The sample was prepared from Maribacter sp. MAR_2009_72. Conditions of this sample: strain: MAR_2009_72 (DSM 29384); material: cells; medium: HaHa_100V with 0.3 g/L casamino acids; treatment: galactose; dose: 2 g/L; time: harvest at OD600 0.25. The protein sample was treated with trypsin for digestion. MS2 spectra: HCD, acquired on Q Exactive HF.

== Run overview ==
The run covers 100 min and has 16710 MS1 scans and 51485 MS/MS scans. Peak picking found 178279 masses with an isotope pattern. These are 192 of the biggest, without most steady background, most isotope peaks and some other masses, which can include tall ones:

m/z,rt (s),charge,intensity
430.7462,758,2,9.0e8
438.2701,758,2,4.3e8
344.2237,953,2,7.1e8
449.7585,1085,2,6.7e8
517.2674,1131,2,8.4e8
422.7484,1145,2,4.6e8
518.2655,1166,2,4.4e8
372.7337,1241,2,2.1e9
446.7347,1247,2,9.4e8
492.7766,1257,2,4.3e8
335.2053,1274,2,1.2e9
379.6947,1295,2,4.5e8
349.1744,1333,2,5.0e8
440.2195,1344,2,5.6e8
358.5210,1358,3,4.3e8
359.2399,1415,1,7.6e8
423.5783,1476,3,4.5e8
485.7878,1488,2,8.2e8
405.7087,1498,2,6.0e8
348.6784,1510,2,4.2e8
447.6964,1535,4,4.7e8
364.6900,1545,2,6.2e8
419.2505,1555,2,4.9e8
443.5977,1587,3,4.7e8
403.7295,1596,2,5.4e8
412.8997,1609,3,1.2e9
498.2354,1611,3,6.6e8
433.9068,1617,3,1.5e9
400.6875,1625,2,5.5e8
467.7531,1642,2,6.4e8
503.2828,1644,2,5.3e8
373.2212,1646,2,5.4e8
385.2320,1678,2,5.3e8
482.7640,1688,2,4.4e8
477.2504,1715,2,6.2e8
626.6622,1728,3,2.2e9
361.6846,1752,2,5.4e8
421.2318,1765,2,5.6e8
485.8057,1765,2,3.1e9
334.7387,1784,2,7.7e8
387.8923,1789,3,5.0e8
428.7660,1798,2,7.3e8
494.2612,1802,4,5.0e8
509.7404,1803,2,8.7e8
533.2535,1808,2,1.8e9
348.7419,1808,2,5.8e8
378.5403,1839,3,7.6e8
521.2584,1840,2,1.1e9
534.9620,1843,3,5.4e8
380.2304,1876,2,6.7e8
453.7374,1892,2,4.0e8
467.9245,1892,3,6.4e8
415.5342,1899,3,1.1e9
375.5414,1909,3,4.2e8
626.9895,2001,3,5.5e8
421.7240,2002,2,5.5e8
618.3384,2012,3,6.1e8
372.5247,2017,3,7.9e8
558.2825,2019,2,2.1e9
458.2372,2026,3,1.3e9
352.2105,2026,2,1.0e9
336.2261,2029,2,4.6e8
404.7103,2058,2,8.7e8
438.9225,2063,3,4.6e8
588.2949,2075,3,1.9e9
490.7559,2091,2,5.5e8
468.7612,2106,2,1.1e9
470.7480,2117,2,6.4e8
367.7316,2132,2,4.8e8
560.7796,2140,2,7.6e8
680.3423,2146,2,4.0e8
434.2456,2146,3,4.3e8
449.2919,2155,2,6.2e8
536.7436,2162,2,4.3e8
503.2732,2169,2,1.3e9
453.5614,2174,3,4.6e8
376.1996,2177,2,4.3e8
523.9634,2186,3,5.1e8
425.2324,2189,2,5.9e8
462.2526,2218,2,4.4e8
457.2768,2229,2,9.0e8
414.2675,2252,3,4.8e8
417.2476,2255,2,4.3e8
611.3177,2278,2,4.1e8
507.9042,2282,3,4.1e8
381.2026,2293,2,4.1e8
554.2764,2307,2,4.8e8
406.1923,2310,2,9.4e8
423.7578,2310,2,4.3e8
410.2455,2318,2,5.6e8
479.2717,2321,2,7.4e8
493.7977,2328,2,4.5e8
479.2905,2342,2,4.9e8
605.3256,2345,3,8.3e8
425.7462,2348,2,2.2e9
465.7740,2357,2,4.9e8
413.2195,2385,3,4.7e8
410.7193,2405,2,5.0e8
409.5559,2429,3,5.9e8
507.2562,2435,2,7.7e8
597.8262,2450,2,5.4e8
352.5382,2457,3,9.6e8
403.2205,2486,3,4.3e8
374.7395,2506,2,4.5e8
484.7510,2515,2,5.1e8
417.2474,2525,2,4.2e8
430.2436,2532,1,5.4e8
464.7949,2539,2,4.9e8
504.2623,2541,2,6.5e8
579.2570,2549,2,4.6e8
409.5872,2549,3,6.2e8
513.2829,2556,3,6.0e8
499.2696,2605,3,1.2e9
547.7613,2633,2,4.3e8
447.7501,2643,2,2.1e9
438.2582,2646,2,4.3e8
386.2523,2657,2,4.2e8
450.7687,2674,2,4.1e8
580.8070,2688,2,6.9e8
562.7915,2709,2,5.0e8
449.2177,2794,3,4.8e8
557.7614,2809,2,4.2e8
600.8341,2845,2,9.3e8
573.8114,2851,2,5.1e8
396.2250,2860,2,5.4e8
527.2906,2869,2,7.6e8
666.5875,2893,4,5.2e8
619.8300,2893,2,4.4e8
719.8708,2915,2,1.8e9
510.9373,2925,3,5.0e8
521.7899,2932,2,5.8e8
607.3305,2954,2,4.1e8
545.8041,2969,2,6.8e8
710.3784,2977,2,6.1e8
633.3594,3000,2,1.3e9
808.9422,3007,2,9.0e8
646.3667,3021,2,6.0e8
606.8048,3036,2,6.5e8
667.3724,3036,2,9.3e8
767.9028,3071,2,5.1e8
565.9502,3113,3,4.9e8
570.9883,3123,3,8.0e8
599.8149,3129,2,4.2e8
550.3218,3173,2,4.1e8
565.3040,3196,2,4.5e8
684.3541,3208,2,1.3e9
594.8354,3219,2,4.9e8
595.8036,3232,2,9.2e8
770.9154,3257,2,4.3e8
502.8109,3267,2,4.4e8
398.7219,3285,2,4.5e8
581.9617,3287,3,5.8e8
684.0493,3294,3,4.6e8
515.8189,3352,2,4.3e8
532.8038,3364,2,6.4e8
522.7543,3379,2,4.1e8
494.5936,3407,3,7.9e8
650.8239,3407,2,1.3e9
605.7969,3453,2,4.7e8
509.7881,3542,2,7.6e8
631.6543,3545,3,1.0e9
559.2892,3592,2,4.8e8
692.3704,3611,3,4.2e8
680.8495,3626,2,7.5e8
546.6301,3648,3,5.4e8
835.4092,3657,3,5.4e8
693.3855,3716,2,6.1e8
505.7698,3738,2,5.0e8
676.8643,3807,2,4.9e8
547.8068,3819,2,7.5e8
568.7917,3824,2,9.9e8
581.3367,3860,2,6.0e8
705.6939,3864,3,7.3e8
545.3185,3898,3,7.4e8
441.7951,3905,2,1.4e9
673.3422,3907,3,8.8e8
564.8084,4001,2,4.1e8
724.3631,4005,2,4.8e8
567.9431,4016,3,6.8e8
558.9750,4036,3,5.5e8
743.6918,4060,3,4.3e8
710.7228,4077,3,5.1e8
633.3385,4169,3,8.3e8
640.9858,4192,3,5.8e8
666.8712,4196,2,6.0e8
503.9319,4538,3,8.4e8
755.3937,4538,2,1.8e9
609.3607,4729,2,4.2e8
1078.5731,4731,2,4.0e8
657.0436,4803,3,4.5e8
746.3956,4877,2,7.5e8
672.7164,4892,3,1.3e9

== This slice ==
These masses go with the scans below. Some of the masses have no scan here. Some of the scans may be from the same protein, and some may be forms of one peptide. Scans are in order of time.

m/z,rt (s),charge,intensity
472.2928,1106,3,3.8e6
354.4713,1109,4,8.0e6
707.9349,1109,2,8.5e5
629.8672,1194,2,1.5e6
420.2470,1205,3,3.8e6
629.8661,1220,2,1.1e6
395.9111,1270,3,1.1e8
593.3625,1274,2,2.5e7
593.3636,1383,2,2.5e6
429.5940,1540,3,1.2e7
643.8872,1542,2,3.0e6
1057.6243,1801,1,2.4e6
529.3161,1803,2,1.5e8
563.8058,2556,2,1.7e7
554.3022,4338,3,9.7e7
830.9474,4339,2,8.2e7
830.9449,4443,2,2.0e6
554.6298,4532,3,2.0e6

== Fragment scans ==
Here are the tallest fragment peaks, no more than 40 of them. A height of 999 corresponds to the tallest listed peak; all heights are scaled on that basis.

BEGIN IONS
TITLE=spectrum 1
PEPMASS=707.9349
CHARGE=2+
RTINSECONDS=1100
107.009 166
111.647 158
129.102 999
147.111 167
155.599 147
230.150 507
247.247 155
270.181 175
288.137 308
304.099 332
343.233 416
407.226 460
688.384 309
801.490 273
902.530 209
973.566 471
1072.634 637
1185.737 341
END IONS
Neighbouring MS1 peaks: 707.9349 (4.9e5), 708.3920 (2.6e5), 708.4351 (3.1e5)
Assigned peaks:
y1	147.111
y8	801.490
y9	902.530
y10	973.566
y11	1072.634
b2	230.150
b3	343.233
y1-H2O	129.102
Possible sequences:
1) TKIVATLGPATSKK (high)
From: Pyruvate kinase (pyk, A0ABU7IQZ4, Maribacter cobaltidurans)

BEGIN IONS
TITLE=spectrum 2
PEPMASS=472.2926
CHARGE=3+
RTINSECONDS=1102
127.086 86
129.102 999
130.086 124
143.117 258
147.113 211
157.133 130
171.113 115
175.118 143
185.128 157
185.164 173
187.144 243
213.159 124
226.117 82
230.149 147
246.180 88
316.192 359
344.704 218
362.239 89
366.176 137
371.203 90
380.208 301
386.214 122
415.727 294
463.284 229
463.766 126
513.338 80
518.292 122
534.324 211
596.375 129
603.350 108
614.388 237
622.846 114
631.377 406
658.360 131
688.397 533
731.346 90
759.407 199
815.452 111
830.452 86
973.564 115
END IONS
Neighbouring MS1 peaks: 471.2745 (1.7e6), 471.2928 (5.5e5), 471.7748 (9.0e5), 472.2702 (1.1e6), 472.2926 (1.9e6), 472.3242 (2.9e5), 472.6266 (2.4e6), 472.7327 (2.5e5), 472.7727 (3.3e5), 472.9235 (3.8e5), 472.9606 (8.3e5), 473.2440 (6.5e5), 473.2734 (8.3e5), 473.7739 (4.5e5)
Same neutral mass as scan 1, in a different charge state and at about the same time. Recurring here: scan 1's b2, y1 and y10.
Assigned peaks:
y1	147.113
y3	362.239
y4	463.284
y5	534.324
y6	631.377
y6 2+	316.192
y7	688.397
y7 2+	344.704
y10	973.564
b2	230.149
b5	513.338
b6	614.388
y1-H2O	129.102
y1-NH3	130.086
b6-H2O	596.375
VA-CO internal	143.117
VA internal	171.113
IV-CO internal	185.164
IV internal	213.159
GPA internal	226.117
Possible sequences:
1) TKIVATLGPATSKK (very high)
From: Pyruvate kinase (pyk, A0ABU7IQZ4, Maribacter cobaltidurans)

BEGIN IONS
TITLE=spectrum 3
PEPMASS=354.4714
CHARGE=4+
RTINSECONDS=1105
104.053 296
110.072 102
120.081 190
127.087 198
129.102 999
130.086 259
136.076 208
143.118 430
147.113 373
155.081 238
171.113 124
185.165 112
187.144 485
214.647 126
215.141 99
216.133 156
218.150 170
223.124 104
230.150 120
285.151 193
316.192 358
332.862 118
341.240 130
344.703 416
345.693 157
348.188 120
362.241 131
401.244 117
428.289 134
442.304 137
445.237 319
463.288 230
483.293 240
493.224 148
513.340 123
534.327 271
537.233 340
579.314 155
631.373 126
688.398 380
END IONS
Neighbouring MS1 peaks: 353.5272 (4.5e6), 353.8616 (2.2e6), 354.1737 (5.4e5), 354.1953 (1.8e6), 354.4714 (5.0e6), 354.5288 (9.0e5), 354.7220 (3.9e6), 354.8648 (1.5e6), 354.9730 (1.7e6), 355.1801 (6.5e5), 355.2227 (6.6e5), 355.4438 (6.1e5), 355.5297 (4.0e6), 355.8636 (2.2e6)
The same neutral mass as scan 2, at another charge and at about the same time. The peaks in common include that scan's y1, y3, y4, y5, y6, y6 2+, y7 and y7 2+.
Assigned peaks:
y1	147.113
y3	362.241
y4	463.288
y5	534.327
y6	631.373
y6 2+	316.192
y7	688.398
y7 2+	344.703
y8 2+	401.244
b2	230.150
b4	442.304
b5	513.340
y1-H2O	129.102
y1-NH3	130.086
Possible sequences:
1) TKIVATLGPATSKK (very high)
From: Pyruvate kinase (pyk, A0ABU7IQZ4, Maribacter cobaltidurans)

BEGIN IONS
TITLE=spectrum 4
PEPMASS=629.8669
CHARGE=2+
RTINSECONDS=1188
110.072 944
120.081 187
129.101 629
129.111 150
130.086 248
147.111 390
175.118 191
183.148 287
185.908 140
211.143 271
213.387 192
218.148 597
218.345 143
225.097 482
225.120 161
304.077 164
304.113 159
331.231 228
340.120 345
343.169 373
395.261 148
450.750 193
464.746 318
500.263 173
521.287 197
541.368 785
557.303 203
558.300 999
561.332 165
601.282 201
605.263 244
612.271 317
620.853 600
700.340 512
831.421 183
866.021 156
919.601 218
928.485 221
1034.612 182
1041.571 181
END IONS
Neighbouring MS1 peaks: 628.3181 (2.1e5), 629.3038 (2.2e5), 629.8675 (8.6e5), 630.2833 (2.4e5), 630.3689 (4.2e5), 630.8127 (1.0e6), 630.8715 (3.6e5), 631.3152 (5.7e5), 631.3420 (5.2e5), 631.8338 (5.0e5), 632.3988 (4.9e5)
Assigned peaks:
y1	147.111
y2	218.148
y3	331.231
y5	541.368
y8	919.601
y9	1034.612
y10 2+	561.332
b2	225.097
b3	340.120
b5	605.263
b8	928.485
b8 2+	464.746
b9	1041.571
b9 2+	521.287
y1-H2O	129.101
y1-NH3	130.086
b6-H2O	700.340
precursor-H2O 2+	620.853
IP-CO internal	183.148
IP internal	211.143
PIIA internal	395.261
H immonium	110.072
Possible sequences:
1) HSDHKIPIIAK (very high)
From: a variant or close relative of Pyruvate kinase (pyk, A0ABU7IQZ4, Maribacter cobaltidurans)

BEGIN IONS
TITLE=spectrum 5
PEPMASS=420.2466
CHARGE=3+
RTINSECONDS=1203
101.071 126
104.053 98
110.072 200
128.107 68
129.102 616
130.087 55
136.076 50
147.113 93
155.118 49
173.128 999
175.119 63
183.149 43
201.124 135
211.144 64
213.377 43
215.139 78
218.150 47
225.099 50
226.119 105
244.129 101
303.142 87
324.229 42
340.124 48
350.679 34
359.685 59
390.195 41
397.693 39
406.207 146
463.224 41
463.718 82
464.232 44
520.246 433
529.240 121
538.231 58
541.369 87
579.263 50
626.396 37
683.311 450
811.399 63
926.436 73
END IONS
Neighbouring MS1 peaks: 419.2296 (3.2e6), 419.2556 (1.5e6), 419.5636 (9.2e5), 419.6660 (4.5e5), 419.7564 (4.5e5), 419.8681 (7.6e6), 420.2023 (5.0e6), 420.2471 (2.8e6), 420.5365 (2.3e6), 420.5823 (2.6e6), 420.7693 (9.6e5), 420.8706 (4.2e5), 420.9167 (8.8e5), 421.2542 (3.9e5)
Same neutral mass as scan 4, at another charge and at about the same time. The peaks in common include scan 4's b2, b3, y1, y2 and y5.
Assigned peaks:
y1	147.113
y2	218.150
y5	541.369
b2	225.099
b3	340.124
b5 2+	303.142
b6 2+	359.685
y1-H2O	129.102
y1-NH3	130.087
y2-NH3	201.124
b6-H2O 2+	350.679
H immonium	110.072
Possible sequences:
1) HSDHKIPIIAK (very high)
From: a variant or close relative of Pyruvate kinase (pyk, A0ABU7IQZ4, Maribacter cobaltidurans)
Likely also present: TVMDKYGSSNR (3+), giving y1 175.119, y4 463.224, y5 520.246, y6 683.311, y8 926.436

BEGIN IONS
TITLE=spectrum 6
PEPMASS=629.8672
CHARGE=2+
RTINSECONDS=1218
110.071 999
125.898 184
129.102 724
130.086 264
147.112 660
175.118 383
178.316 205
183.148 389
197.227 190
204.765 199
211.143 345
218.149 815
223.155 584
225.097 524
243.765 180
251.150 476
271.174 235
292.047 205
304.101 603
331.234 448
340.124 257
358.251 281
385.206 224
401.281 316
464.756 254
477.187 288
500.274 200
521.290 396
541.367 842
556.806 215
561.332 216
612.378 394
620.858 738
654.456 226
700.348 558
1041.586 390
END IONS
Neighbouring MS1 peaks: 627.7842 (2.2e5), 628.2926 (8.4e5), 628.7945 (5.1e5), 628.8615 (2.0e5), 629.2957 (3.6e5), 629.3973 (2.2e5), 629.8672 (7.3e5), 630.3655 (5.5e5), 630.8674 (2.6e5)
The same precursor as scan 4. Recurring here: scan 4's b8 2+, b9, b9 2+, y1, y2, y3, y5 and y10 2+.
Assigned peaks:
y1	147.112
y2	218.149
y3	331.234
y5	541.367
y6	654.456
y10 2+	561.332
b2	225.097
b3	340.124
b4	477.187
b8 2+	464.756
b9	1041.586
b9 2+	521.290
b10 2+	556.806
y1-H2O	129.102
y1-NH3	130.086
b6-H2O	700.348
precursor-H2O 2+	620.858
IP-CO internal	183.148
IP internal	211.143
H immonium	110.071
Possible sequences:
1) HSDHKIPIIAK (very high)
From: a variant or close relative of Pyruvate kinase (pyk, A0ABU7IQZ4, Maribacter cobaltidurans)

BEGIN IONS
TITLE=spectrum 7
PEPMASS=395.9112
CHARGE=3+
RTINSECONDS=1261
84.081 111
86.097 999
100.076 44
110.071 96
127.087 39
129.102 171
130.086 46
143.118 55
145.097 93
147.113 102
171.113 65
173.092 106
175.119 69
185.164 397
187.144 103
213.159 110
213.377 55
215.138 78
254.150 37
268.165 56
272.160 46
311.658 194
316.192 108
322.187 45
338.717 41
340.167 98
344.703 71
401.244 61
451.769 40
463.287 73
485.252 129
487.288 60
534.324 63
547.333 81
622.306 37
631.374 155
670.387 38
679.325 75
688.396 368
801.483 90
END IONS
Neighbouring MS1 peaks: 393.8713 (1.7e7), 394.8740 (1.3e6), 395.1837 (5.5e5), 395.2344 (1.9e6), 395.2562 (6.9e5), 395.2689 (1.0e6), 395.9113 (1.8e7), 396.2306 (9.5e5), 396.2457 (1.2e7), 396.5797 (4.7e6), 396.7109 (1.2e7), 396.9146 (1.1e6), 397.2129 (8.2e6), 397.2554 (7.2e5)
Relative to scan 2, this peptide measures about 229.14 Da lighter. Shared peaks include scan 2's y1, y4, y5, y6, y6 2+, y7 and y7 2+.
Assigned peaks:
y1	147.113
y4	463.287
y5	534.324
y6	631.374
y6 2+	316.192
y7	688.396
y7 2+	344.703
y8	801.483
y8 2+	401.244
y9 2+	451.769
y10 2+	487.288
b2	213.159
y1-H2O	129.102
y1-NH3	130.086
y7-H2O	670.387
a2	185.164
VA-CO internal	143.118
AT-CO internal	145.097
VA internal	171.113
AT internal	173.092
TL-CO internal	187.144
TL internal	215.138
VAT-H2O internal	254.150
LGP internal	268.165
VAT internal	272.160
K-NH3 immonium	84.081
L/I immonium	86.097
Possible sequences:
1) IVATLGPATSKK (very high)
From: Pyruvate kinase (pyk, A0ABU7IQZ4, Maribacter cobaltidurans)

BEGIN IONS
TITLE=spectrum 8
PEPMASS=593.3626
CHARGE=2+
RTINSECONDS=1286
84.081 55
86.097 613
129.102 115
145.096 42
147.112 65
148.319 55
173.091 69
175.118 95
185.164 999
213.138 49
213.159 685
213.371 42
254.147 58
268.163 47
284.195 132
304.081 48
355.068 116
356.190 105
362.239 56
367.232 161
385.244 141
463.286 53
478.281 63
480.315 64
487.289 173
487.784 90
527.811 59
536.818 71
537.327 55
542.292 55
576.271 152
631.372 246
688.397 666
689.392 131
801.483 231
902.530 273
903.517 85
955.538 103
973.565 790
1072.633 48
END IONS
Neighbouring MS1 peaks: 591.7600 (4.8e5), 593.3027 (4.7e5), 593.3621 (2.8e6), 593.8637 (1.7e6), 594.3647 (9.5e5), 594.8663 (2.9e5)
The same neutral mass as scan 7, at another charge and at about the same time. The peaks in common include that scan's b2, y1, y4, y6, y7, y8 and y10 2+.
Assigned peaks:
y1	147.112
y3	362.239
y4	463.286
y6	631.372
y7	688.397
y8	801.483
y9	902.530
y10	973.565
y10 2+	487.289
y11	1072.633
y11 2+	536.818
b2	213.159
b3	284.195
b4	385.244
y1-H2O	129.102
y10-H2O 2+	478.281
y11-H2O 2+	527.811
b4-H2O	367.232
b5-H2O	480.315
a2	185.164
AT-CO internal	145.096
AT internal	173.091
LGP internal	268.163
K-NH3 immonium	84.081
L/I immonium	86.097
Possible sequences:
1) IVATLGPATSKK (very high)
From: Pyruvate kinase (pyk, A0ABU7IQZ4, Maribacter cobaltidurans)

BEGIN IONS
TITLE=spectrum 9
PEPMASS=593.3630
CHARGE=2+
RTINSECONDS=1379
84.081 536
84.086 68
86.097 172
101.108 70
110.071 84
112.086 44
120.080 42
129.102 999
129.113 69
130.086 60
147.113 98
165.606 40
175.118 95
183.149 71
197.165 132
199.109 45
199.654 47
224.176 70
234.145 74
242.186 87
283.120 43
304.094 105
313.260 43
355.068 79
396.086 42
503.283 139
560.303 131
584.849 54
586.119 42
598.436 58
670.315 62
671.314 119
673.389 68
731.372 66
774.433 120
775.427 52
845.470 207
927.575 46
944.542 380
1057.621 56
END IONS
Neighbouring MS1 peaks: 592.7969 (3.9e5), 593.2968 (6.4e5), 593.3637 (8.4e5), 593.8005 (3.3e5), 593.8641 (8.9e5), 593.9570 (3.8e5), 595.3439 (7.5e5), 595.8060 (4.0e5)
Assigned peaks:
y1	147.113
y2	234.145
y5	503.283
y6	560.303
y7	673.389
y8	774.433
y9	845.470
y10	944.542
y11	1057.621
b2	242.186
y1-H2O	129.102
y1-NH3	130.086
b2-H2O	224.176
a1	101.108
a3	313.260
precursor-NH3 2+	584.849
K-NH3 immonium	84.081
L/I immonium	86.097
Possible sequences:
1) KIVATLGPATSK (very high)
From: Pyruvate kinase (pyk, A0ABU7IQZ4, Maribacter cobaltidurans)

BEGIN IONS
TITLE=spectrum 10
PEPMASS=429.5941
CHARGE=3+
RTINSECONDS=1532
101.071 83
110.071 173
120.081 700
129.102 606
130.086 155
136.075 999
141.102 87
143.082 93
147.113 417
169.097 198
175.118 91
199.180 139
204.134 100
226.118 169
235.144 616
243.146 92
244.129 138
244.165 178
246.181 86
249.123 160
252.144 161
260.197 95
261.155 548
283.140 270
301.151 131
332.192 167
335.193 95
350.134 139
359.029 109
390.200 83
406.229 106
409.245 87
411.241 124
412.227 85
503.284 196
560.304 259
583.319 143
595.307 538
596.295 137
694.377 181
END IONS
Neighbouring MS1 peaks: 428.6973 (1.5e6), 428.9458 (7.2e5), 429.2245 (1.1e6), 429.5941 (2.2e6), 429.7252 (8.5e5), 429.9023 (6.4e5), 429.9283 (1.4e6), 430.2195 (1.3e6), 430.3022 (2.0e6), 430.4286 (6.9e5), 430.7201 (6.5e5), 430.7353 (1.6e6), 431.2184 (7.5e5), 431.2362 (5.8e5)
Against scan 9, the neutral mass is about 101.05 Da heavier. The peaks in common include scan 9's y1, y5 and y6. Shifted by that mass: scan 9's y2 to 335.193 (y3 here).
Assigned peaks:
y1	147.113
y3	335.193
y4	406.229
y5	503.284
y5 2+	252.144
y6	560.304
y1-H2O	129.102
y1-NH3	130.086
Possible sequences:
1) TKIVATLGPATSK (high)
From: Pyruvate kinase (pyk, A0ABU7IQZ4, Maribacter cobaltidurans)

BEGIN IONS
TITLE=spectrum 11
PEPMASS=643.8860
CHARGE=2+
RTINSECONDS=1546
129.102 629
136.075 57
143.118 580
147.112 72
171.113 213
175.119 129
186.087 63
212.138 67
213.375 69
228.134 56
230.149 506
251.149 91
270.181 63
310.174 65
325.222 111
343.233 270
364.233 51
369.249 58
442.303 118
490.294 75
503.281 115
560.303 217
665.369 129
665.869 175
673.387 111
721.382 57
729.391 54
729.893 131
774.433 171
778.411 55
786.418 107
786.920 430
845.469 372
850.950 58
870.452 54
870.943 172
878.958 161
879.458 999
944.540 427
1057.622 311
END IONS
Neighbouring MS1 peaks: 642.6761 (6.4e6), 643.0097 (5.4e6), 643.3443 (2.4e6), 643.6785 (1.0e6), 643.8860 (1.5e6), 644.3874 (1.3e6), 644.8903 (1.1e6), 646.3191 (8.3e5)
The same neutral mass as scan 10, in a different charge state and at about the same time. Shared peaks include that scan's y1, y5 and y6.
Assigned peaks:
y1	147.112
y5	503.281
y6	560.303
y7	673.387
y8	774.433
y9	845.469
y10	944.540
y11	1057.622
b2	230.149
b3	343.233
b4	442.303
y1-H2O	129.102
b2-H2O	212.138
b3-H2O	325.222
Possible sequences:
1) TKIVATLGPATSK (very high)
From: Pyruvate kinase (pyk, A0ABU7IQZ4, Maribacter cobaltidurans)

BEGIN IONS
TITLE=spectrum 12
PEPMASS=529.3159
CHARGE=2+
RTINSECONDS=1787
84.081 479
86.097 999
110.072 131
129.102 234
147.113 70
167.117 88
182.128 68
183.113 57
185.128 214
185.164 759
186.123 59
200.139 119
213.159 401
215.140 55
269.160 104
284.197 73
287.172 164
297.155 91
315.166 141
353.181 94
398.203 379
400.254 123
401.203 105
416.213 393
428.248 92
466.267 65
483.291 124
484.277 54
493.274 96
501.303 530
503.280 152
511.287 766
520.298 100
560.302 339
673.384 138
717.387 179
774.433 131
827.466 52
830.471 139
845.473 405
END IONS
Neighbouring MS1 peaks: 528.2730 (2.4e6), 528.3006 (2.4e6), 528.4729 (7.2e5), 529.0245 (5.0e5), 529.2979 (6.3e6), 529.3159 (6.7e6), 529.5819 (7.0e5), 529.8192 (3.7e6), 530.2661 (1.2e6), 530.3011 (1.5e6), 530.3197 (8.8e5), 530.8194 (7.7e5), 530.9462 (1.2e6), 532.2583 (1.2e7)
Compared with scan 8, this peptide measures about 128.09 Da lighter. Shared peaks include that scan's b2, b3 and y1. Shifted by that mass: scan 8's y6 to 503.280 (y5 here), y7 to 560.302 (y6 here), y8 to 673.384 (y7 here), y9 to 774.433 (y8 here), y10 to 845.473 (y9 here).
Assigned peaks:
y1	147.113
y5	503.280
y6	560.302
y7	673.384
y8	774.433
y9	845.473
b2	213.159
b3	284.197
y1-H2O	129.102
y9-H2O	827.466
a2	185.164
TL internal	215.140
K-NH3 immonium	84.081
L/I immonium	86.097
Possible sequences:
1) IVATLGPATSK (very high)
From: Pyruvate kinase (pyk, A0ABU7IQZ4, Maribacter cobaltidurans)

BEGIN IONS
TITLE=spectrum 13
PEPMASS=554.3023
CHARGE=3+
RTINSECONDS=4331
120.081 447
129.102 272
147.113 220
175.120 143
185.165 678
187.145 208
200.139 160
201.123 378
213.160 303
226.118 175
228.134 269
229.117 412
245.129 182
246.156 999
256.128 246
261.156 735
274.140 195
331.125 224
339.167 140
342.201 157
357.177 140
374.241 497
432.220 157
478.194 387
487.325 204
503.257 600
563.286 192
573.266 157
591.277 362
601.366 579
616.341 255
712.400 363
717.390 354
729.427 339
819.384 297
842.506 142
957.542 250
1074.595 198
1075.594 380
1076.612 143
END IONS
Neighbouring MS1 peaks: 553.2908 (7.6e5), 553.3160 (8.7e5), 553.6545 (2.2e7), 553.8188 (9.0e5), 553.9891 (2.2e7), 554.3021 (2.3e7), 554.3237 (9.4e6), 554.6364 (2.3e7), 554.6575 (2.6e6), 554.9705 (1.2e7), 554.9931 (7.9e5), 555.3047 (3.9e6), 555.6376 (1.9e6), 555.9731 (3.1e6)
Assigned peaks:
y1	147.113
y2	261.156
y3	374.241
y4	487.325
y5	601.366
y6	729.427
y7	842.506
y8	957.542
b4	478.194
b5	591.277
b7	819.384
y1-H2O	129.102
y6-NH3	712.400
b5-H2O	573.266
a5	563.286
SQD internal	331.125
DLI internal	342.201
QDL internal	357.177
F immonium	120.081
Possible sequences:
1) FSQDLIDLQNIINK (very high)
From: a variant or close relative of Pyruvate kinase (pyk, A0ABU7IQZ4, Maribacter cobaltidurans)
Likely also present: VITTAVPFLTIAADAR (3+), giving y1 175.120, b2 213.160, y2 246.156, y4 432.220, y5 503.257, y6 616.341, y7 717.390, y10 1074.595

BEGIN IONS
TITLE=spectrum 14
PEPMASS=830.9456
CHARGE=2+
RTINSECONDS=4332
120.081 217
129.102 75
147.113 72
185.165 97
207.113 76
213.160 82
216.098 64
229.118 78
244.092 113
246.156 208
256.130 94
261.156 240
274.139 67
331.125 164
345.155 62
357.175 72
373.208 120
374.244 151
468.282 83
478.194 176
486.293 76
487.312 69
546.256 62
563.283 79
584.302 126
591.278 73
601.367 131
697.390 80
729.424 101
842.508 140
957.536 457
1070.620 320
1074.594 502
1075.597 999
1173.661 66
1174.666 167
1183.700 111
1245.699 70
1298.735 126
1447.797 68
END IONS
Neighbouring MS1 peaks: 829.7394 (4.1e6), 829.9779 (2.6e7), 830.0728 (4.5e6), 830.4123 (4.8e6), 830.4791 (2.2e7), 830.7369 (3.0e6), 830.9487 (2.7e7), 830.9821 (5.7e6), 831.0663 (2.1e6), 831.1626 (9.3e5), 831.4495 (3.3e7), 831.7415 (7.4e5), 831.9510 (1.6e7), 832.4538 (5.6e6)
Same neutral mass as scan 13, in a different charge state and at about the same time. The peaks in common include that scan's b5, y1, y2, y3, y5, y6, y7 and y8.
Assigned peaks:
y1	147.113
y2	261.156
y3	374.244
y5	601.367
y6	729.424
y7	842.508
y8	957.536
y9	1070.620
y10	1183.700
y11	1298.735
b4	478.194
b5	591.278
y1-H2O	129.102
b3-H2O	345.155
a2	207.113
a5	563.283
SQD internal	331.125
QDL internal	357.175
F immonium	120.081
Possible sequences:
1) FSQDLIDLQNIINK (very high)
From: a variant or close relative of Pyruvate kinase (pyk, A0ABU7IQZ4, Maribacter cobaltidurans)

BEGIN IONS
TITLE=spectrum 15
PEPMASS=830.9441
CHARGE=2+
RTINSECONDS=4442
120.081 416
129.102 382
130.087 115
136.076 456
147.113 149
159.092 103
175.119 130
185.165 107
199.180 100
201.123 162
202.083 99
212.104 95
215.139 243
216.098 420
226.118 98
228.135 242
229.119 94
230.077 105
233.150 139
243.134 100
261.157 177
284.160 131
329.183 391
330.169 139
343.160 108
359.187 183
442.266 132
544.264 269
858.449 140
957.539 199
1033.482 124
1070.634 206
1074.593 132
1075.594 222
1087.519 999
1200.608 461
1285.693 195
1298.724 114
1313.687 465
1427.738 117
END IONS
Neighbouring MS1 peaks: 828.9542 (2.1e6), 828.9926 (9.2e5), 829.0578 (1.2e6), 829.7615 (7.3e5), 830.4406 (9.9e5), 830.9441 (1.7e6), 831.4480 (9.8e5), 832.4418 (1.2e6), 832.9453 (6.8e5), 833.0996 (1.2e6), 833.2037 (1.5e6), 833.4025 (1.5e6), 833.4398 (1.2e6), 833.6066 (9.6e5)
The same precursor as scan 14, but 2 min later. Recurring here: scan 14's y1, y2, y8 and y11.
Assigned peaks:
y1	147.113
y2	261.157
y8	957.539
y11	1298.724
y1-H2O	129.102
y1-NH3	130.087
F immonium	120.081
Possible sequences:
1) FSQDLIDLQNIINK (high)
From: a variant or close relative of Pyruvate kinase (pyk, A0ABU7IQZ4, Maribacter cobaltidurans)

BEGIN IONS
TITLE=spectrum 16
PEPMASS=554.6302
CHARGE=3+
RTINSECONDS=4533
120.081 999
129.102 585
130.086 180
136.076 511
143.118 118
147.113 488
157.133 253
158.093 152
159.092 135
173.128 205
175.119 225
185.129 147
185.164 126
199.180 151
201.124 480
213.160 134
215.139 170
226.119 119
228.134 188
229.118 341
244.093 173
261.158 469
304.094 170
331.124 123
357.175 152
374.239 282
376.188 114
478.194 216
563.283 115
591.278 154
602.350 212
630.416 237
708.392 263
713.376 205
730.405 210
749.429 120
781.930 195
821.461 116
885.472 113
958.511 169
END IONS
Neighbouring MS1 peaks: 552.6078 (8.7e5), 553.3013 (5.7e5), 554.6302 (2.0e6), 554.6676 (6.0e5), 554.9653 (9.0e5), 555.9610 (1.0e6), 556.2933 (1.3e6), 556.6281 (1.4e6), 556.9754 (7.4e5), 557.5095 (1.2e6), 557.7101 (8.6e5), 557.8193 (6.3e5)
Against scan 13, the neutral mass is about 0.98 Da heavier. Shared peaks include that scan's b4, b5, y1, y2 and y3. Shifted by that mass: scan 13's y5 to 602.350, y6 to 730.405, y8 to 958.511.
Assigned peaks:
y1	147.113
y2	261.158
y3	374.239
y5	602.350
y6	730.405
y8	958.511
b4	478.194
b5	591.278
y1-H2O	129.102
y1-NH3	130.086
y6-NH3	713.376
a5	563.283
SQD internal	331.124
QDL internal	357.175
F immonium	120.081
Possible sequences:
1) FSQDLIDLQN[Deamidated]IINK (high)
From: a variant or close relative of Pyruvate kinase (pyk, A0ABU7IQZ4, Maribacter cobaltidurans)

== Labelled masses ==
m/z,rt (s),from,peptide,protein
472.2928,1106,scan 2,TKIVATLGPATSKK,pyk
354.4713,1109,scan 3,TKIVATLGPATSKK,pyk
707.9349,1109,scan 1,TKIVATLGPATSKK,pyk
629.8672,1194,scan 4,HSDHKIPIIAK,a variant or close relative of pyk
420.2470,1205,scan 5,HSDHKIPIIAK,a variant or close relative of pyk
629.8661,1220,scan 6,HSDHKIPIIAK,a variant or close relative of pyk
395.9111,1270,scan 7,IVATLGPATSKK,pyk
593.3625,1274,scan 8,IVATLGPATSKK,pyk
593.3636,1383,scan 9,KIVATLGPATSK,pyk
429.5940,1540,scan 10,TKIVATLGPATSK,pyk
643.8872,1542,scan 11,TKIVATLGPATSK,pyk
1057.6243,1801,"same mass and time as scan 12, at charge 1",IVATLGPATSK,pyk
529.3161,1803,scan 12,IVATLGPATSK,pyk
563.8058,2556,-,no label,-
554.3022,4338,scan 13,FSQDLIDLQNIINK,a variant or close relative of pyk
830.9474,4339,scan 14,FSQDLIDLQNIINK,a variant or close relative of pyk
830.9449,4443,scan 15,FSQDLIDLQNIINK,a variant or close relative of pyk
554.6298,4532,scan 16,FSQDLIDLQN[Deamidated]IINK,a variant or close relative of pyk

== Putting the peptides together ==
- Scans 1, 2, 3, 4, 5, 6, 7, 8, 9, 10, 11, 12, 13, 14, 15 and 16: 7 peptides of Pyruvate kinase (pyk, A0ABU7IQZ4, Maribacter cobaltidurans) or of its close relatives.